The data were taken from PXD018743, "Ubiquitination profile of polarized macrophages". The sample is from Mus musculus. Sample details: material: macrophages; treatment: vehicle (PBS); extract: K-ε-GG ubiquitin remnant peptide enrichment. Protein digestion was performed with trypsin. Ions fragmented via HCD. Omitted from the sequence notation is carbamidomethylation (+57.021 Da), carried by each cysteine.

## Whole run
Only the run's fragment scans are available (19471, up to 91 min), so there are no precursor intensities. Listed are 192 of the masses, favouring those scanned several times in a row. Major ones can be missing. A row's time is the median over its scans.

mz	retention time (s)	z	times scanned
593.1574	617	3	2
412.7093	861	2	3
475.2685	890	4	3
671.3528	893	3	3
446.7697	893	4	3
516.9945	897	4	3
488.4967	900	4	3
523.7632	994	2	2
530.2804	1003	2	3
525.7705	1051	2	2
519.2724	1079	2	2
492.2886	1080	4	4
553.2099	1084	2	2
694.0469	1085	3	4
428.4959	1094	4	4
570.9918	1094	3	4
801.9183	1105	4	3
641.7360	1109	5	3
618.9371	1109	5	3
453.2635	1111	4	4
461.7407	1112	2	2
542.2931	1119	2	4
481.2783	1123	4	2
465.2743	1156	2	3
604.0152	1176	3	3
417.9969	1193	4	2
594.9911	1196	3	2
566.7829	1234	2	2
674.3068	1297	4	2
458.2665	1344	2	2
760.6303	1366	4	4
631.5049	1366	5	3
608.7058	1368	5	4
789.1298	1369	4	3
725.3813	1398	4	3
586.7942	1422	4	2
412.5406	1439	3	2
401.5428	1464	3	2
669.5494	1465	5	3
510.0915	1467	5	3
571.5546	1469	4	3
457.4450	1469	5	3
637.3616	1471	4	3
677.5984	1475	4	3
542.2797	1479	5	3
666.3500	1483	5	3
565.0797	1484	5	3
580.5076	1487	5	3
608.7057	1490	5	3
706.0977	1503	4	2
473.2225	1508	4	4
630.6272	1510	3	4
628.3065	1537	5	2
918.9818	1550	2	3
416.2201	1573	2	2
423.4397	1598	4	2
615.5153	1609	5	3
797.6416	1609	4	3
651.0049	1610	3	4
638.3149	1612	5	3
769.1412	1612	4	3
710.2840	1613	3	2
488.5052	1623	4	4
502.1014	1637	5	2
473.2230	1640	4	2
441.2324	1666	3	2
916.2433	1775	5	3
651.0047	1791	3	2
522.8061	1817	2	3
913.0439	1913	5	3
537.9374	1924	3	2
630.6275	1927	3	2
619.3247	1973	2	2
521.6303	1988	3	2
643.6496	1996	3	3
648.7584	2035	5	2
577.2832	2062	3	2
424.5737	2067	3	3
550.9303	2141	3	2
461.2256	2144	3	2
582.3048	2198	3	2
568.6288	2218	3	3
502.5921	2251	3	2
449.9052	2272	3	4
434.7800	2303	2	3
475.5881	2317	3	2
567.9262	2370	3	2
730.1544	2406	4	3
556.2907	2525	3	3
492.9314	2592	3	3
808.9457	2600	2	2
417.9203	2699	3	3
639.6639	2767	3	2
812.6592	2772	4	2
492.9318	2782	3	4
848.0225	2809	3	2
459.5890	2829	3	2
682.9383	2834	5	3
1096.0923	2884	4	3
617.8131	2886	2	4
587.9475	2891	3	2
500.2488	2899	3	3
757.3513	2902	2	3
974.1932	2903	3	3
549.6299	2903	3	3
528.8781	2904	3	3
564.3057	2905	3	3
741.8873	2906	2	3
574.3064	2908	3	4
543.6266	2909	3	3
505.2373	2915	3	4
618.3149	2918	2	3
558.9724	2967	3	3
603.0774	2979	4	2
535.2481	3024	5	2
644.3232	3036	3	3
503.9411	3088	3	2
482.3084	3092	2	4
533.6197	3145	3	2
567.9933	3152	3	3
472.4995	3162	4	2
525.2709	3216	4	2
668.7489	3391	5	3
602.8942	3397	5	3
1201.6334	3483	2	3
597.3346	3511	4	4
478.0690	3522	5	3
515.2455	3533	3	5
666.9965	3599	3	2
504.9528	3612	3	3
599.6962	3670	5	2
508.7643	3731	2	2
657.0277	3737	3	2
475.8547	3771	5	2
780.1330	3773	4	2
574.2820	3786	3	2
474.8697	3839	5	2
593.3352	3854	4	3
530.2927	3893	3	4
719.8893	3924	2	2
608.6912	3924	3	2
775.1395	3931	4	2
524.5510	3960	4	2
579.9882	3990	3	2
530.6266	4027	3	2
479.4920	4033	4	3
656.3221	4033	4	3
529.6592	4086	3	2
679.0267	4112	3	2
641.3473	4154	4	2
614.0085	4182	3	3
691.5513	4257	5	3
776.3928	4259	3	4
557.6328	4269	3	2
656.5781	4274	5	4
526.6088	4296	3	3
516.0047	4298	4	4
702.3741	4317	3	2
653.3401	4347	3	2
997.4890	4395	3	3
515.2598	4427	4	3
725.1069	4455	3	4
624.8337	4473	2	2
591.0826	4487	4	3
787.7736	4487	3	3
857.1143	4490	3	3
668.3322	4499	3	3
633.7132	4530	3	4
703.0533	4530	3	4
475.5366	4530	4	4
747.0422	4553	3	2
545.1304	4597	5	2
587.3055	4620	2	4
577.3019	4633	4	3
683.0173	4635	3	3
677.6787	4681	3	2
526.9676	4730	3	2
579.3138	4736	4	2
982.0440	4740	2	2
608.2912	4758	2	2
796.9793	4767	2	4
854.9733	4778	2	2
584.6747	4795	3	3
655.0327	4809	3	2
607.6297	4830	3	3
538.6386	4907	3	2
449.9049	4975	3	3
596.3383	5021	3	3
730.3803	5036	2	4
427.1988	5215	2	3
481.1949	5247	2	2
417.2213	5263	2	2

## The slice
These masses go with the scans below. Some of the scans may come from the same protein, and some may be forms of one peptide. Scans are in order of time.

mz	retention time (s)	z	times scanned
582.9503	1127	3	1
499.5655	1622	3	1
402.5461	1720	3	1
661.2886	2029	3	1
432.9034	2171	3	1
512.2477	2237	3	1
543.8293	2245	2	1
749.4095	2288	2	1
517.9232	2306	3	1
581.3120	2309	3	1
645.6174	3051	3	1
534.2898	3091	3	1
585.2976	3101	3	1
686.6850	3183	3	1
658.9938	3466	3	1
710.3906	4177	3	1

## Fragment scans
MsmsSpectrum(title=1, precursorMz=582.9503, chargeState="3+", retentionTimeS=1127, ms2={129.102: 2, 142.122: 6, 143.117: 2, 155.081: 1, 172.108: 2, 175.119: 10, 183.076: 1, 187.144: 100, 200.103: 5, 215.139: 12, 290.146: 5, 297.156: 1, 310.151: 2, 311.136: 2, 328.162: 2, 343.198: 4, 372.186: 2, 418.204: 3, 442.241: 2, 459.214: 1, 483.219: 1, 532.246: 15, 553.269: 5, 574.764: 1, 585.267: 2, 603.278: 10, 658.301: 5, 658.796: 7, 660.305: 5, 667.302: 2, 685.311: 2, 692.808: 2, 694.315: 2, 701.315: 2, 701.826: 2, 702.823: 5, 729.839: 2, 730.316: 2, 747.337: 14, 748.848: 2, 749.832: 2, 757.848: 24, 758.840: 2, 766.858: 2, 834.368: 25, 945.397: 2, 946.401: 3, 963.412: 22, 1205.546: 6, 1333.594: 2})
Matched peaks: 175.119 -> y1 +R | 290.146 -> y2 +D | 418.204 -> y3 +Q | 532.246 -> y4 +N | 660.305 -> y5 +Q | 747.337 -> y6 +S | 834.368 -> y7 +S | 963.412 -> y8 +E | 1205.546 -> y9 +K[GG] | 603.278 -> y9²⁺ | 667.302 -> y10²⁺ +Q | 702.823 -> y11²⁺ +A | 766.858 -> y12²⁺ +Q | 215.139 -> b2 +TI | 343.198 -> b3 +Q | 730.316 -> y6-NH3 | 945.397 -> y8-H2O | 658.301 -> y10-H2O²⁺ | 658.796 -> y10-NH3²⁺ | 694.315 -> y11-NH3²⁺ | 757.848 -> y12-H2O²⁺ | 187.144 -> a2 | 172.108 -> int(QA-CO) | 200.103 -> int(QA) | 328.162 -> int(QAQ) | 372.186 -> int(K[GG]E) | 442.241 -> int(AQK[GG]) | 946.401 -> y8-H2O iso1
ID: TIQAQK[GG]ESSQNQDR
Match probability: 99%
Next best: n/a
Protein: Amyloid beta A4 precursor protein-binding family B member 1-interacting protein (Apbb1ip, Q8R5A3)

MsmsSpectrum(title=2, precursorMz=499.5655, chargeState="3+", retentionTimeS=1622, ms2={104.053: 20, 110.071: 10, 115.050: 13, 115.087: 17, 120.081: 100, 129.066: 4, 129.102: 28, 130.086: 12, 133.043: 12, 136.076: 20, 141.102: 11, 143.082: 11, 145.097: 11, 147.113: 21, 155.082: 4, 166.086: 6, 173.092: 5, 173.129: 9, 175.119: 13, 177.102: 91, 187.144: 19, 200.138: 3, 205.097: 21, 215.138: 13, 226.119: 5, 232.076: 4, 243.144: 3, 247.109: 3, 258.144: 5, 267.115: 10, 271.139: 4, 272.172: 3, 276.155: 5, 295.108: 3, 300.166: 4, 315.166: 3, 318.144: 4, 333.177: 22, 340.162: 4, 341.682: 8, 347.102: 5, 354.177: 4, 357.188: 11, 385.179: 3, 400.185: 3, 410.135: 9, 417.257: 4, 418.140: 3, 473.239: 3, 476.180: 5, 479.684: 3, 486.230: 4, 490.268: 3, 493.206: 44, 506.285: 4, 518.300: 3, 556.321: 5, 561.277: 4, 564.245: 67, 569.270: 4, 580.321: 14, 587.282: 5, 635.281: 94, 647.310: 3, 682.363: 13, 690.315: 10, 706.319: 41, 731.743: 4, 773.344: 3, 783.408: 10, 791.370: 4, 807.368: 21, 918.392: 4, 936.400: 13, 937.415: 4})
Matched peaks: 147.113 -> y1 +K | 276.155 -> y2 +E | 333.177 -> y3 +G | 493.206 -> y4 +C | 247.109 -> y4²⁺ | 564.245 -> y5 +A | 635.281 -> y6 +A | 318.144 -> y6²⁺ | 706.319 -> y7 +A | 807.368 -> y8 +T | 936.400 -> y9 +E | 205.097 -> b2 +GF | 561.277 -> b4 +NK[GG] | 690.315 -> b5 +E | 791.370 -> b6 +T | 129.102 -> y1-H2O | 130.086 -> y1-NH3 | 258.144 -> y2-H2O | 315.166 -> y3-H2O | 476.180 -> y4-NH3 | 918.392 -> y9-H2O | 177.102 -> a2 | 115.087 -> int(AA-CO) | 143.082 -> int(AA) | 145.097 -> int(TA-CO) | 155.082 -> int(TA-H2O) | 173.092 -> int(TA) | 232.076 -> int(AC) | 347.102 -> int(CGE) | 357.188 -> int(NK[GG]) | 418.140 -> int(ACGE) | 473.239 -> int(K[GG]ET) | 486.230 -> int(NK[GG]E) | 587.282 -> int(NK[GG]ET) | 120.081 -> immonium F | 133.043 -> immonium C(cam)
ID: GFNK[GG]ETAAACGEK
Match probability: 99%
Next best: n/a
Protein: Translin (Tsn, Q62348)

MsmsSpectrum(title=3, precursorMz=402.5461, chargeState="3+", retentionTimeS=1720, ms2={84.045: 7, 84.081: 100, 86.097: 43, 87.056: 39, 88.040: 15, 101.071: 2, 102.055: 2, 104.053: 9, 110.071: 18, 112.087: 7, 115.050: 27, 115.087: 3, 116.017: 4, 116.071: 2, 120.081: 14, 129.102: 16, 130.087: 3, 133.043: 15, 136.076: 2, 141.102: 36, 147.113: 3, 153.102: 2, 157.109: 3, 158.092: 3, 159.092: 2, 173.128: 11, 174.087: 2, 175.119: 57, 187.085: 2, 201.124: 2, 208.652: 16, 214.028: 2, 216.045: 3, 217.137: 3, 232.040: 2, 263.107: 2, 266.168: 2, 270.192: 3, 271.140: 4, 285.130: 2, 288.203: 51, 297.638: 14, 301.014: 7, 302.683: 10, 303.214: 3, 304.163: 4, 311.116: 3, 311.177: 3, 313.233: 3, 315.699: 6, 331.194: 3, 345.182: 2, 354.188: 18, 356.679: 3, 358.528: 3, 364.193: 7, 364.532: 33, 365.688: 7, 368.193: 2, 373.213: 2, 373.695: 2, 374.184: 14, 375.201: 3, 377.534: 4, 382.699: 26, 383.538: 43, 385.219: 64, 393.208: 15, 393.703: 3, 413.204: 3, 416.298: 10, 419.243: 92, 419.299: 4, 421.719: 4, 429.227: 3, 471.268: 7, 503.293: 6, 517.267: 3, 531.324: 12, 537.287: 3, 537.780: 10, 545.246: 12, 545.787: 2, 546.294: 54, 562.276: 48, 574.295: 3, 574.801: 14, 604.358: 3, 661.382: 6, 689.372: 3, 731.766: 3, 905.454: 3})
Matched peaks: 175.119 -> y1 +R | 288.203 -> y2 +I | 419.243 -> y3 +M | 661.382 -> y4 +K[GG] | 331.194 -> y4²⁺ | 270.192 -> b2 +RL | 385.219 -> b3 +D | 545.246 -> b4 +C | 157.109 -> y1-H2O | 158.092 -> y1-NH3 | 368.193 -> b3-NH3 | 86.097 -> immonium L/I | 88.040 -> immonium D | 104.053 -> immonium M | 112.087 -> immonium R-NH3 | 133.043 -> immonium C(cam)
ID: RLDCK[GG]MIR
Match probability: 99%
Next best: n/a
Protein: Docking protein 1 (Dok1, P97465)

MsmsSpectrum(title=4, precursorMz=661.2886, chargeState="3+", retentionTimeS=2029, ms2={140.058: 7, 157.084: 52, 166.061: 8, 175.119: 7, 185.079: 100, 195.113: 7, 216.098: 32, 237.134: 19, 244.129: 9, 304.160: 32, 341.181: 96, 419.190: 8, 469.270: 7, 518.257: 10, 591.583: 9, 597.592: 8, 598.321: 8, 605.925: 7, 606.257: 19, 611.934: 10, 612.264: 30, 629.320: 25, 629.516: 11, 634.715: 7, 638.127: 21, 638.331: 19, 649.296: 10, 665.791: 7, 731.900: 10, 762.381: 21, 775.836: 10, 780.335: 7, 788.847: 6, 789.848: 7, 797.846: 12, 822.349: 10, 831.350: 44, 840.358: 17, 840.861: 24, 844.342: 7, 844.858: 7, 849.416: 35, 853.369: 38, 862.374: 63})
Matched peaks: 175.119 -> y1 +R | 304.160 -> y2 +E | 419.190 -> y3 +D | 518.257 -> y4 +V | 649.296 -> y5 +M | 780.335 -> y6 +M | 237.134 -> b2 +VH
ID: VHMSDDSSK[GG]TMMVDER
Match probability: 80%
Next best: n/a
Protein: a variant or close relative of Amyloid beta A4 precursor protein-binding family B member 1-interacting protein (Apbb1ip, Q8R5A3), if the peptide is right

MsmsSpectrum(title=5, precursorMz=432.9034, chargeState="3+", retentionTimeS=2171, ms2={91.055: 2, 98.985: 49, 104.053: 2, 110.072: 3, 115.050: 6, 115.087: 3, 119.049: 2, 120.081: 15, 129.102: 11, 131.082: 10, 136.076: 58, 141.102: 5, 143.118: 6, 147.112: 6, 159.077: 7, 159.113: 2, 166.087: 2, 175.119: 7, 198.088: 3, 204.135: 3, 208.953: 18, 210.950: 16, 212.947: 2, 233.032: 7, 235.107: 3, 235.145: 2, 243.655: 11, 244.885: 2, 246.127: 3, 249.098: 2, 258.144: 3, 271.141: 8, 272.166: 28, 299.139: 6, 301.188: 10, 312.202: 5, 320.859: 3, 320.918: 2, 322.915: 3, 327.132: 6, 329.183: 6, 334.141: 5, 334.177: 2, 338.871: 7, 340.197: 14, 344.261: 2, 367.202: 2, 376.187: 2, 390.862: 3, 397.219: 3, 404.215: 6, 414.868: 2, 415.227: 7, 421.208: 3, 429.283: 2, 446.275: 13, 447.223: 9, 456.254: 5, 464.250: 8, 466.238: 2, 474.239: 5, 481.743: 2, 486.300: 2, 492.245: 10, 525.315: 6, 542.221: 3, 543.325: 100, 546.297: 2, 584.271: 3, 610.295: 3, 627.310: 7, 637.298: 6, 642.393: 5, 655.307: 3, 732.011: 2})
Matched peaks: 147.112 -> y1 +K | 204.135 -> y2 +G | 446.275 -> y3 +K[GG] | 543.325 -> y4 +P | 272.166 -> y4²⁺ | 642.393 -> y5 +V | 159.077 -> b2 +AS | 329.183 -> b4 +GI | 492.245 -> b5 +Y | 655.307 -> b6 +Y | 129.102 -> y1-H2O | 525.315 -> y4-H2O | 198.088 -> b3-H2O | 474.239 -> b5-H2O | 637.298 -> b6-H2O | 131.082 -> a2 | 301.188 -> a4 | 464.250 -> a5 | 627.310 -> a6 | 258.144 -> int(SGI) | 299.139 -> int(YY-CO) | 312.202 -> int(PK[GG]-CO) | 327.132 -> int(YY) | 334.177 -> int(GIY) | 340.197 -> int(PK[GG]) | 397.219 -> int(PK[GG]G) | 421.208 -> int(SGIY) | 136.076 -> immonium Y
ID: ASGIYYVPK[GG]GK
Match probability: 99%
Next best: n/a
Protein: Amyloid beta A4 precursor protein-binding family B member 1-interacting protein (Apbb1ip, Q8R5A3)

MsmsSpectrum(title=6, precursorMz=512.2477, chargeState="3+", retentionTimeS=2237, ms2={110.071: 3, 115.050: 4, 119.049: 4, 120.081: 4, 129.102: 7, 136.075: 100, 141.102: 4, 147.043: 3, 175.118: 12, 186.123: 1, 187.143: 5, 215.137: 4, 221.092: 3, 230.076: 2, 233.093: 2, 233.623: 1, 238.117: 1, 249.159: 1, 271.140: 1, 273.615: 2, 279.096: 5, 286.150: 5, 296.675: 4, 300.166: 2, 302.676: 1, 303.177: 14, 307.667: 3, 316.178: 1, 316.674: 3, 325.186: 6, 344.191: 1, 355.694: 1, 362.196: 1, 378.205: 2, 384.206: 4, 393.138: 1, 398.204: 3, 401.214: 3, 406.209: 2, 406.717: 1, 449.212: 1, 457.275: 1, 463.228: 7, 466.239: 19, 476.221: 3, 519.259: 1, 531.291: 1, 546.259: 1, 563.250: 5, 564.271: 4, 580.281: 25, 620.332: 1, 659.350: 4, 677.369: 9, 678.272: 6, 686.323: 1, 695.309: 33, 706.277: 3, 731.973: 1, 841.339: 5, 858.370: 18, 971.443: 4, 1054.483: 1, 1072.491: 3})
Matched peaks: 175.118 -> y1 +R | 303.177 -> y2 +Q | 466.239 -> y3 +Y | 233.623 -> y3²⁺ | 580.281 -> y4 +N | 695.309 -> y5 +D | 858.370 -> y6 +Y | 221.092 -> b2 +YG | 463.228 -> b3 +K[GG] | 564.271 -> b4 +T | 286.150 -> y2-NH3 | 449.212 -> y3-NH3 | 563.250 -> y4-NH3 | 841.339 -> y6-NH3 | 1054.483 -> y8-H2O | 546.259 -> b4-H2O | 659.350 -> b5-H2O | 187.143 -> int(TL-CO) | 215.137 -> int(TL) | 230.076 -> int(DN) | 279.096 -> int(YD) | 300.166 -> int(GK[GG]) | 344.191 -> int(K[GG]T) | 393.138 -> int(YDN) | 401.214 -> int(GK[GG]T) | 457.275 -> int(K[GG]TL) | 136.075 -> immonium Y
ID: YGK[GG]TLYDNYQR
Match probability: 99%
Next best: n/a
Protein: Amyloid beta A4 precursor protein-binding family B member 1-interacting protein (Apbb1ip, Q8R5A3)

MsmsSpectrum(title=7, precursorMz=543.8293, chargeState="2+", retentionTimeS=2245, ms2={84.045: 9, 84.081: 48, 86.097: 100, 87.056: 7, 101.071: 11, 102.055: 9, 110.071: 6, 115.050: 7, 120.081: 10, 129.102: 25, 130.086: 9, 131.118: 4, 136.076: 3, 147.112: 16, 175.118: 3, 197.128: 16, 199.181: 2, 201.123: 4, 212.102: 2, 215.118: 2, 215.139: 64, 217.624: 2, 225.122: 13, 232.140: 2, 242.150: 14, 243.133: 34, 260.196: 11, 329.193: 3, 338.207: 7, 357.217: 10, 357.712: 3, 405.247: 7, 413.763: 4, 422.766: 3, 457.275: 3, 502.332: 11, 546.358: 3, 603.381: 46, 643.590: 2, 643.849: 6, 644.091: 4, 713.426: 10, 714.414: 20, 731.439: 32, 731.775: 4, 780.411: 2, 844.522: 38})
Matched peaks: 147.112 -> y1 +K | 260.196 -> y2 +L | 502.332 -> y3 +K[GG] | 603.381 -> y4 +T | 731.439 -> y5 +Q | 844.522 -> y6 +L | 422.766 -> y6²⁺ | 243.133 -> b2 +EL | 129.102 -> y1-H2O | 130.086 -> y1-NH3 | 713.426 -> y5-H2O | 714.414 -> y5-NH3 | 357.217 -> y5-H2O²⁺ | 357.712 -> y5-NH3²⁺ | 413.763 -> y6-H2O²⁺ | 225.122 -> b2-H2O | 338.207 -> b3-H2O | 102.055 -> a1 | 215.139 -> a2 | 242.150 -> int(LQ) | 457.275 -> int(TK[GG]L) | 84.045 -> immonium E-H2O | 84.081 -> immonium K-NH3 | 86.097 -> immonium L/I | 101.071 -> immonium Q
ID: ELLQTK[GG]LK
Match probability: 99%
Next best: n/a
Protein: Fatty acid CoA ligase Acsl3 (Acsl3, Q9CZW4)

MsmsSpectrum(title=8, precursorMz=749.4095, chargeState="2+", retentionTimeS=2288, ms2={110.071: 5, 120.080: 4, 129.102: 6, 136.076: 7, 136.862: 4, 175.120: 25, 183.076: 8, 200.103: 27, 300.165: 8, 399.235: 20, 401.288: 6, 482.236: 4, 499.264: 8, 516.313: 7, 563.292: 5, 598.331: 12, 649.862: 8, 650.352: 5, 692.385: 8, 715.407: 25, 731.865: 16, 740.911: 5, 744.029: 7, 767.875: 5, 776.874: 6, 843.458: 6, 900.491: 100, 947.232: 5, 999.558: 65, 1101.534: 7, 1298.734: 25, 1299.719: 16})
Matched peaks: 175.120 -> y1 +R | 401.288 -> y3 +IL | 516.313 -> y4 +D | 715.407 -> y6 +AQ | 900.491 -> y8 +GQ | 999.558 -> y9 +V | 649.862 -> y11²⁺ +GK[GG] | 200.103 -> b2 +AQ | 499.264 -> b4 +GK[GG] | 598.331 -> b5 +V | 183.076 -> b2-NH3 | 482.236 -> b4-NH3 | 300.165 -> int(GK[GG]) | 399.235 -> int(GK[GG]V)
ID: AQGK[GG]VGQAQDILR
Match probability: 99%
Next best: n/a
Protein: Docking protein 1 (Dok1, P97465)

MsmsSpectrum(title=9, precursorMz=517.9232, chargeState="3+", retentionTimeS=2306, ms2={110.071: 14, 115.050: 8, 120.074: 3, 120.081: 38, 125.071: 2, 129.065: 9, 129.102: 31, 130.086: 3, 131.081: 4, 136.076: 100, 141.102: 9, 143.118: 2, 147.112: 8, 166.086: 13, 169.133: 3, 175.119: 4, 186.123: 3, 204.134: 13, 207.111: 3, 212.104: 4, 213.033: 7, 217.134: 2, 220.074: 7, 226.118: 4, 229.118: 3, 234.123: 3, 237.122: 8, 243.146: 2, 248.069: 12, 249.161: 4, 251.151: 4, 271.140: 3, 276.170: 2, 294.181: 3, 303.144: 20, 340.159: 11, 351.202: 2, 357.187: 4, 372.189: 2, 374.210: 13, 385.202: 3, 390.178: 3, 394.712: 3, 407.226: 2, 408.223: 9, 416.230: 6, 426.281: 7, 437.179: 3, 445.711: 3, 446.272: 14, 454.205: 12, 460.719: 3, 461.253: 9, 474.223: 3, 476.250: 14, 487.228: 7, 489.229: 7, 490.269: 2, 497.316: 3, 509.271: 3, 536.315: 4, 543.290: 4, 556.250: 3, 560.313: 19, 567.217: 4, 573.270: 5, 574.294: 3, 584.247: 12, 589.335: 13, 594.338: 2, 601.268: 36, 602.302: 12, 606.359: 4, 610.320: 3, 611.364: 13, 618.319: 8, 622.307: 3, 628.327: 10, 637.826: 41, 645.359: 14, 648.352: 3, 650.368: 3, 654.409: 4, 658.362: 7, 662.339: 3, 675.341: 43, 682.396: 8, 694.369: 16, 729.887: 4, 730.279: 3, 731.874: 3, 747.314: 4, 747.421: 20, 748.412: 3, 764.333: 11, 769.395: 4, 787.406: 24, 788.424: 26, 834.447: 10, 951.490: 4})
Matched peaks: 147.112 -> y1 +K | 204.134 -> y2 +G | 446.272 -> y3 +K[GG] | 560.313 -> y4 +N | 675.341 -> y5 +D | 788.424 -> y6 +L | 394.712 -> y6²⁺ | 951.490 -> y7 +Y | 476.250 -> y7²⁺ | 212.104 -> b2 +NP | 340.159 -> b3 +Q | 454.205 -> b4 +N | 601.268 -> b5 +F | 764.333 -> b6 +Y | 129.102 -> y1-H2O | 130.086 -> y1-NH3 | 186.123 -> y2-H2O | 543.290 -> y4-NH3 | 437.179 -> b4-NH3 | 584.247 -> b5-NH3 | 747.314 -> b6-NH3 | 226.118 -> int(PQ) | 229.118 -> int(LD) | 357.187 -> int(NK[GG]) | 390.178 -> int(QNF) | 487.228 -> int(PQNF) | 120.081 -> immonium F | 136.076 -> immonium Y
ID: NPQNFYLDNK[GG]GK
Match probability: 99%
Next best: n/a
Protein: Amyloid beta A4 precursor protein-binding family B member 1-interacting protein (Apbb1ip, Q8R5A3)

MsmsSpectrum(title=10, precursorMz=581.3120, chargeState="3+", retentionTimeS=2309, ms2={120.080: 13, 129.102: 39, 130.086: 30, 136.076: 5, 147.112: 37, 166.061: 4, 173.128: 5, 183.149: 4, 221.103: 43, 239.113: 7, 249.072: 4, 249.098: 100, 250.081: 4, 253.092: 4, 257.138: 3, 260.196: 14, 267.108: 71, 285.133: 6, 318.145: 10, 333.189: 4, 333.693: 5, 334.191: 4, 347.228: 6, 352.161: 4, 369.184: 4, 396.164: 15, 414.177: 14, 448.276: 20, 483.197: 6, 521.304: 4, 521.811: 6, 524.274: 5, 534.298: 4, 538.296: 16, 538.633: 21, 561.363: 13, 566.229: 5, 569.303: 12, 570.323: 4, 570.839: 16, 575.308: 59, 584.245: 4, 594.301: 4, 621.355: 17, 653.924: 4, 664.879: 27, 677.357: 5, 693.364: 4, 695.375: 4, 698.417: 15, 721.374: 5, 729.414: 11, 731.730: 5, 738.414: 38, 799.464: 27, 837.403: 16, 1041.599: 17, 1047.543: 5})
Matched peaks: 147.112 -> y1 +K | 260.196 -> y2 +L | 347.228 -> y3 +S | 448.276 -> y4 +T | 561.363 -> y5 +L | 698.417 -> y6 +H | 799.464 -> y7 +T | 1041.599 -> y8 +K[GG] | 521.304 -> y8²⁺ | 570.839 -> y9²⁺ +V | 664.879 -> y11²⁺ +ST | 738.414 -> y12²⁺ +F | 538.296 -> y13³⁺ +H | 267.108 -> b2 +EH | 414.177 -> b3 +F | 129.102 -> y1-H2O | 130.086 -> y1-NH3 | 729.414 -> y12-H2O²⁺ | 249.098 -> b2-H2O | 396.164 -> b3-H2O | 483.197 -> b4-H2O | 584.245 -> b5-H2O | 239.113 -> a2 | 575.308 -> parent-H2O³⁺ | 257.138 -> int(HF-CO) | 285.133 -> int(HF) | 120.080 -> immonium F | 538.633 -> y13³⁺ iso1
ID: EHFSTVK[GG]THLTSLK
Match probability: 99%
Next best: n/a
Protein: Translin (Tsn, Q62348)

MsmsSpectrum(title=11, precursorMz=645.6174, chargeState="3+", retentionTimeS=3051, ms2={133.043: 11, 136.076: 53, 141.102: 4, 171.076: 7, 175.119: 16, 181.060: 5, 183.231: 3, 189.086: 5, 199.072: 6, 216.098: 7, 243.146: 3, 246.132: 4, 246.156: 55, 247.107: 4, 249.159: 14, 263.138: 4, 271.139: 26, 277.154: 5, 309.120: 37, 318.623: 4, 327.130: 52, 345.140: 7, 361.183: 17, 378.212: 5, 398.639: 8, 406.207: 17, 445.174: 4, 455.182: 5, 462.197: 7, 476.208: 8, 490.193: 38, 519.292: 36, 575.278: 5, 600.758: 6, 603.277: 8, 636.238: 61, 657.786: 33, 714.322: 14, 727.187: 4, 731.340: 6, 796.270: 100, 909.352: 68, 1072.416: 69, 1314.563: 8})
Matched peaks: 175.119 -> y1 +R | 246.156 -> y2 +A | 361.183 -> y3 +D | 476.208 -> y4 +D | 636.238 -> y5 +C | 318.623 -> y5²⁺ | 796.270 -> y6 +C | 398.639 -> y6²⁺ | 909.352 -> y7 +L | 455.182 -> y7²⁺ | 1072.416 -> y8 +Y | 1314.563 -> y9 +K[GG] | 657.786 -> y9²⁺ | 714.322 -> y10²⁺ +I | 345.140 -> b3 +ESQ | 199.072 -> b2-H2O | 327.130 -> b3-H2O | 490.193 -> b4-H2O | 603.277 -> b5-H2O | 189.086 -> a2 | 216.098 -> int(SQ) | 249.159 -> int(YI-CO) | 277.154 -> int(YI) | 378.212 -> int(K[GG]Y-CO) | 406.207 -> int(K[GG]Y) | 519.292 -> int(YIK[GG]) | 133.043 -> immonium C(cam) | 136.076 -> immonium Y
ID: ESQYIK[GG]YLCCDDAR
Match probability: 99%
Next best: n/a
Protein: Amyloid beta A4 precursor protein-binding family B member 1-interacting protein (Apbb1ip, Q8R5A3)

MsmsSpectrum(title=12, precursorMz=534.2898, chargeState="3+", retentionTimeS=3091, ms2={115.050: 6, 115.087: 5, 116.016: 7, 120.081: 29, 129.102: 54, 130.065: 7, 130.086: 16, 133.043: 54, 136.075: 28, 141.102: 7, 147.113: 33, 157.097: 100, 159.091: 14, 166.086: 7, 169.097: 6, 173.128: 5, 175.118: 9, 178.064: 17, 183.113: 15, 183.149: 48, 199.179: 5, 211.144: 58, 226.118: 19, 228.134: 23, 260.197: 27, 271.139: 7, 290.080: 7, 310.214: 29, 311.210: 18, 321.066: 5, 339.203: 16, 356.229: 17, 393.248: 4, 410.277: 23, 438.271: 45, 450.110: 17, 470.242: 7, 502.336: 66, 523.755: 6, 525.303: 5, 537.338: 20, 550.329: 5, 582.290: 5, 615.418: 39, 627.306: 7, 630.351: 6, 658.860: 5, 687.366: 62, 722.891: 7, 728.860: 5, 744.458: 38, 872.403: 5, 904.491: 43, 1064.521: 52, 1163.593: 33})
Matched peaks: 147.113 -> y1 +K | 260.197 -> y2 +L | 502.336 -> y3 +K[GG] | 615.418 -> y4 +I | 744.458 -> y5 +E | 904.491 -> y6 +C | 1064.521 -> y7 +C | 1163.593 -> y8 +V | 687.366 -> y10²⁺ +PL | 722.891 -> y11²⁺ +A | 157.097 -> b2 +VG | 228.134 -> b3 +A | 438.271 -> b5 +PL | 537.338 -> b6 +V | 130.086 -> y1-NH3 | 523.755 -> y7-H2O²⁺ | 129.102 -> a2 | 410.277 -> a5 | 141.102 -> int(AP-CO) | 169.097 -> int(AP) | 183.149 -> int(PL-CO) | 211.144 -> int(PL) | 226.118 -> int(GAP) | 290.080 -> int(CE) | 310.214 -> int(PLV) | 321.066 -> int(CC) | 339.203 -> int(GAPL) | 356.229 -> int(IK[GG]) | 450.110 -> int(CCE) | 470.242 -> int(PLVC) | 133.043 -> immonium C(cam)
ID: VGAPLVCCEIK[GG]LK
Match probability: 99%
Next best: n/a
Protein: Fatty acid CoA ligase Acsl3 (Acsl3, Q9CZW4)

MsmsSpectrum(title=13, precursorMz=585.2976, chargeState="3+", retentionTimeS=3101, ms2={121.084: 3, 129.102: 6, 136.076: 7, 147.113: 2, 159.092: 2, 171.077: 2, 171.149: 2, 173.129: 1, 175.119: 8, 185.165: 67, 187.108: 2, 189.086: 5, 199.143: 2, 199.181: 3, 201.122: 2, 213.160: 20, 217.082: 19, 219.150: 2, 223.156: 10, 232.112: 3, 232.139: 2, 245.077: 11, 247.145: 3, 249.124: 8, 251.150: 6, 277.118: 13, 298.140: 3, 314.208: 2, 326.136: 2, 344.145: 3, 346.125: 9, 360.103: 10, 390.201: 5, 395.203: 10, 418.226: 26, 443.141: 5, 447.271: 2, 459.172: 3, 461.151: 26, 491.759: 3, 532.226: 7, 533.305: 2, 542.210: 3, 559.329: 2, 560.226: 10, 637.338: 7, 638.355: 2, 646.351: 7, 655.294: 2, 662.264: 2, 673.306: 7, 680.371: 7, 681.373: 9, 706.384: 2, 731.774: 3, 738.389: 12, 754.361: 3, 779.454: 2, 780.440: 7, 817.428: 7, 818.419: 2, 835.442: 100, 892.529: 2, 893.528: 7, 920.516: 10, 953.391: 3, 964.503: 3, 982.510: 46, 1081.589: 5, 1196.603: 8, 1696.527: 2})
Matched peaks: 175.119 -> y1 +R | 232.139 -> y2 +G | 395.203 -> y3 +Y | 637.338 -> y4 +K[GG] | 738.389 -> y5 +T | 835.442 -> y6 +P | 418.226 -> y6²⁺ | 982.510 -> y7 +F | 491.759 -> y7²⁺ | 1081.589 -> y8 +V | 1196.603 -> y9 +D | 213.160 -> b2 +LV | 314.208 -> b3 +T | 673.306 -> b6 +DED | 817.428 -> y6-H2O | 818.419 -> y6-NH3 | 964.503 -> y7-H2O | 655.294 -> b6-H2O | 754.361 -> b7-H2O | 185.165 -> a2 | 173.129 -> int(VT-CO) | 189.086 -> int(TD-CO) | 201.122 -> int(VT) | 217.082 -> int(TD) | 219.150 -> int(VF-CO) | 245.077 -> int(DE) | 247.145 -> int(VF) | 326.136 -> int(EDV-H2O) | 344.145 -> int(EDV) | 346.125 -> int(TDE) | 360.103 -> int(DED) | 459.172 -> int(DEDV) | 461.151 -> int(TDED) | 136.076 -> immonium Y
ID: LVTDEDVFPTK[GG]YGR
Match probability: 99%
Next best: n/a
Protein: MOB kinase activator 2 (Mob2, Q8VI63)

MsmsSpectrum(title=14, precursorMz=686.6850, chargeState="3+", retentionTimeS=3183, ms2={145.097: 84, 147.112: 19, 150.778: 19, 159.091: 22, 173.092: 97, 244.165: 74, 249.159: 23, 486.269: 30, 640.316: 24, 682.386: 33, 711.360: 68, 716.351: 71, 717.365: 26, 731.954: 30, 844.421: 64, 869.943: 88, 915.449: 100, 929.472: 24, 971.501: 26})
Matched peaks: 147.112 -> y1 +K | 244.165 -> y2 +P | 486.269 -> y4 +NQ | 716.351 -> y6 +TE | 844.421 -> y7 +Q | 915.449 -> y8 +A | 869.943 -> y15²⁺ | 173.092 -> b2 +TA | 145.097 -> a2 | 640.316 -> int(PK[GG]GGW) | 159.091 -> immonium W
ID: TAFPK[GG]GGWALAQTENQPK
Match probability: 90%
Next best: n/a
Protein: Docking protein 1 (Dok1, P97465)

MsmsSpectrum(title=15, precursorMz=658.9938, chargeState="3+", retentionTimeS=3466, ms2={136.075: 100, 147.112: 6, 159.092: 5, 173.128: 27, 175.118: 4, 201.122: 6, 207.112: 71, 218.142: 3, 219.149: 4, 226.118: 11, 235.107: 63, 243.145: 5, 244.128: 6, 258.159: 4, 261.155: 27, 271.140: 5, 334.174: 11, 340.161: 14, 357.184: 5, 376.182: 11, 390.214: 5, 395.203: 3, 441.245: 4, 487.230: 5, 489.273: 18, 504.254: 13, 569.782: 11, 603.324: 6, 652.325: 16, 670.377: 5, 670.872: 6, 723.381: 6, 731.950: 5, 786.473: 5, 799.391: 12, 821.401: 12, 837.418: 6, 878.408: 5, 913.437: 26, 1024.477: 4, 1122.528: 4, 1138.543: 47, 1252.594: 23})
Matched peaks: 147.112 -> y1 +K | 261.155 -> y2 +N | 376.182 -> y3 +D | 489.273 -> y4 +L | 652.325 -> y5 +Y | 799.391 -> y6 +F | 913.437 -> y7 +N | 1138.543 -> y9 +PQ | 569.782 -> y9²⁺ | 1252.594 -> y10 +N | 821.401 -> y12²⁺ +FK[GG] | 235.107 -> b2 +YA | 334.174 -> b3 +V | 723.381 -> b5 +FK[GG] | 837.418 -> b6 +N | 243.145 -> y2-H2O | 244.128 -> y2-NH3 | 1024.477 -> y8-NH3 | 207.112 -> a2 | 226.118 -> int(PQ) | 340.161 -> int(NPQ) | 357.184 -> int(K[GG]N) | 390.214 -> int(FK[GG]) | 487.230 -> int(PQNF) | 504.254 -> int(FK[GG]N) | 603.324 -> int(VFK[GG]N) | 136.075 -> immonium Y
ID: YAVFK[GG]NPQNFYLDNK
Match probability: 99%
Next best: n/a
Protein: Amyloid beta A4 precursor protein-binding family B member 1-interacting protein (Apbb1ip, Q8R5A3)

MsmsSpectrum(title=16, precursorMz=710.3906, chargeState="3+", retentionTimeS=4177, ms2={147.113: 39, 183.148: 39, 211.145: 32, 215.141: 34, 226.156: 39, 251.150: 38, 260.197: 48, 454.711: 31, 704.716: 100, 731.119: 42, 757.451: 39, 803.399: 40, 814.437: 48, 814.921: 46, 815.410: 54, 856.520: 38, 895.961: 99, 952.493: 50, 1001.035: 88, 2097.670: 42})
Matched peaks: 147.113 -> y1 +K | 260.197 -> y2 +L | 757.451 -> y6 | 856.520 -> y7 +V | 814.437 -> y13²⁺ | 895.961 -> y14²⁺ +Y | 952.493 -> y15²⁺ +L | 1001.035 -> y16²⁺ +P | 226.156 -> b2 +KP | 803.399 -> b6 | 814.921 -> b13²⁺ | 704.716 -> parent-NH3³⁺ | 183.148 -> int(PL-CO) | 211.145 -> int(PL)
ID: KPLYWDLYGHVQQQLLK
Match probability: 99%
Next best: n/a
Protein: Docking protein 1 (Dok1, P97465)

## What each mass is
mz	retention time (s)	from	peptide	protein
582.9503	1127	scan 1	TIQAQK[GG]ESSQNQDR	Apbb1ip
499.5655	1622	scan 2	GFNK[GG]ETAAACGEK	Tsn
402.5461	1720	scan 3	RLDCK[GG]MIR	Dok1
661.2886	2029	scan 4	VHMSDDSSK[GG]TMMVDER (uncertain)	a variant or close relative of Apbb1ip, if the peptide is right
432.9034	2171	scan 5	ASGIYYVPK[GG]GK	Apbb1ip
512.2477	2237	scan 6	YGK[GG]TLYDNYQR	Apbb1ip
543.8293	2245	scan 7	ELLQTK[GG]LK	Acsl3
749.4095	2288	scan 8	AQGK[GG]VGQAQDILR	Dok1
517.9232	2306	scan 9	NPQNFYLDNK[GG]GK	Apbb1ip
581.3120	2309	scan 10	EHFSTVK[GG]THLTSLK	Tsn
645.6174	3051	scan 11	ESQYIK[GG]YLCCDDAR	Apbb1ip
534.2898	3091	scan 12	VGAPLVCCEIK[GG]LK	Acsl3
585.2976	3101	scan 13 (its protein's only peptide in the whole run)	LVTDEDVFPTK[GG]YGR	Mob2 (rests on one peptide)
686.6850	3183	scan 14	TAFPK[GG]GGWALAQTENQPK	Dok1
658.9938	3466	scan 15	YAVFK[GG]NPQNFYLDNK	Apbb1ip
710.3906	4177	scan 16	KPLYWDLYGHVQQQLLK	Dok1

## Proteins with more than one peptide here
- Scans 1, 5, 6, 9, 11 and 15: 6 peptides of Amyloid beta A4 precursor protein-binding family B member 1-interacting protein (Apbb1ip, Q8R5A3). These scans cover residues 82-95, 267-283, 339-349, 395-408 and 422-432 of its 670 residues. Scan 4 may belong here too.
- Scans 2 and 10: 2 peptides of Translin (Tsn, Q62348). These scans cover residues 63-76 and 216-228 of its 228 residues.
- Scans 3, 8, 14 and 16: 4 peptides of Docking protein 1 (Dok1, P97465). These scans cover residues 59-66, 117-134, 254-266 and 333-349 of its 482 residues.
- Scans 7 and 12: 2 peptides of Fatty acid CoA ligase Acsl3 (Acsl3, Q9CZW4). These scans cover residues 215-222 and 497-509 of its 720 residues.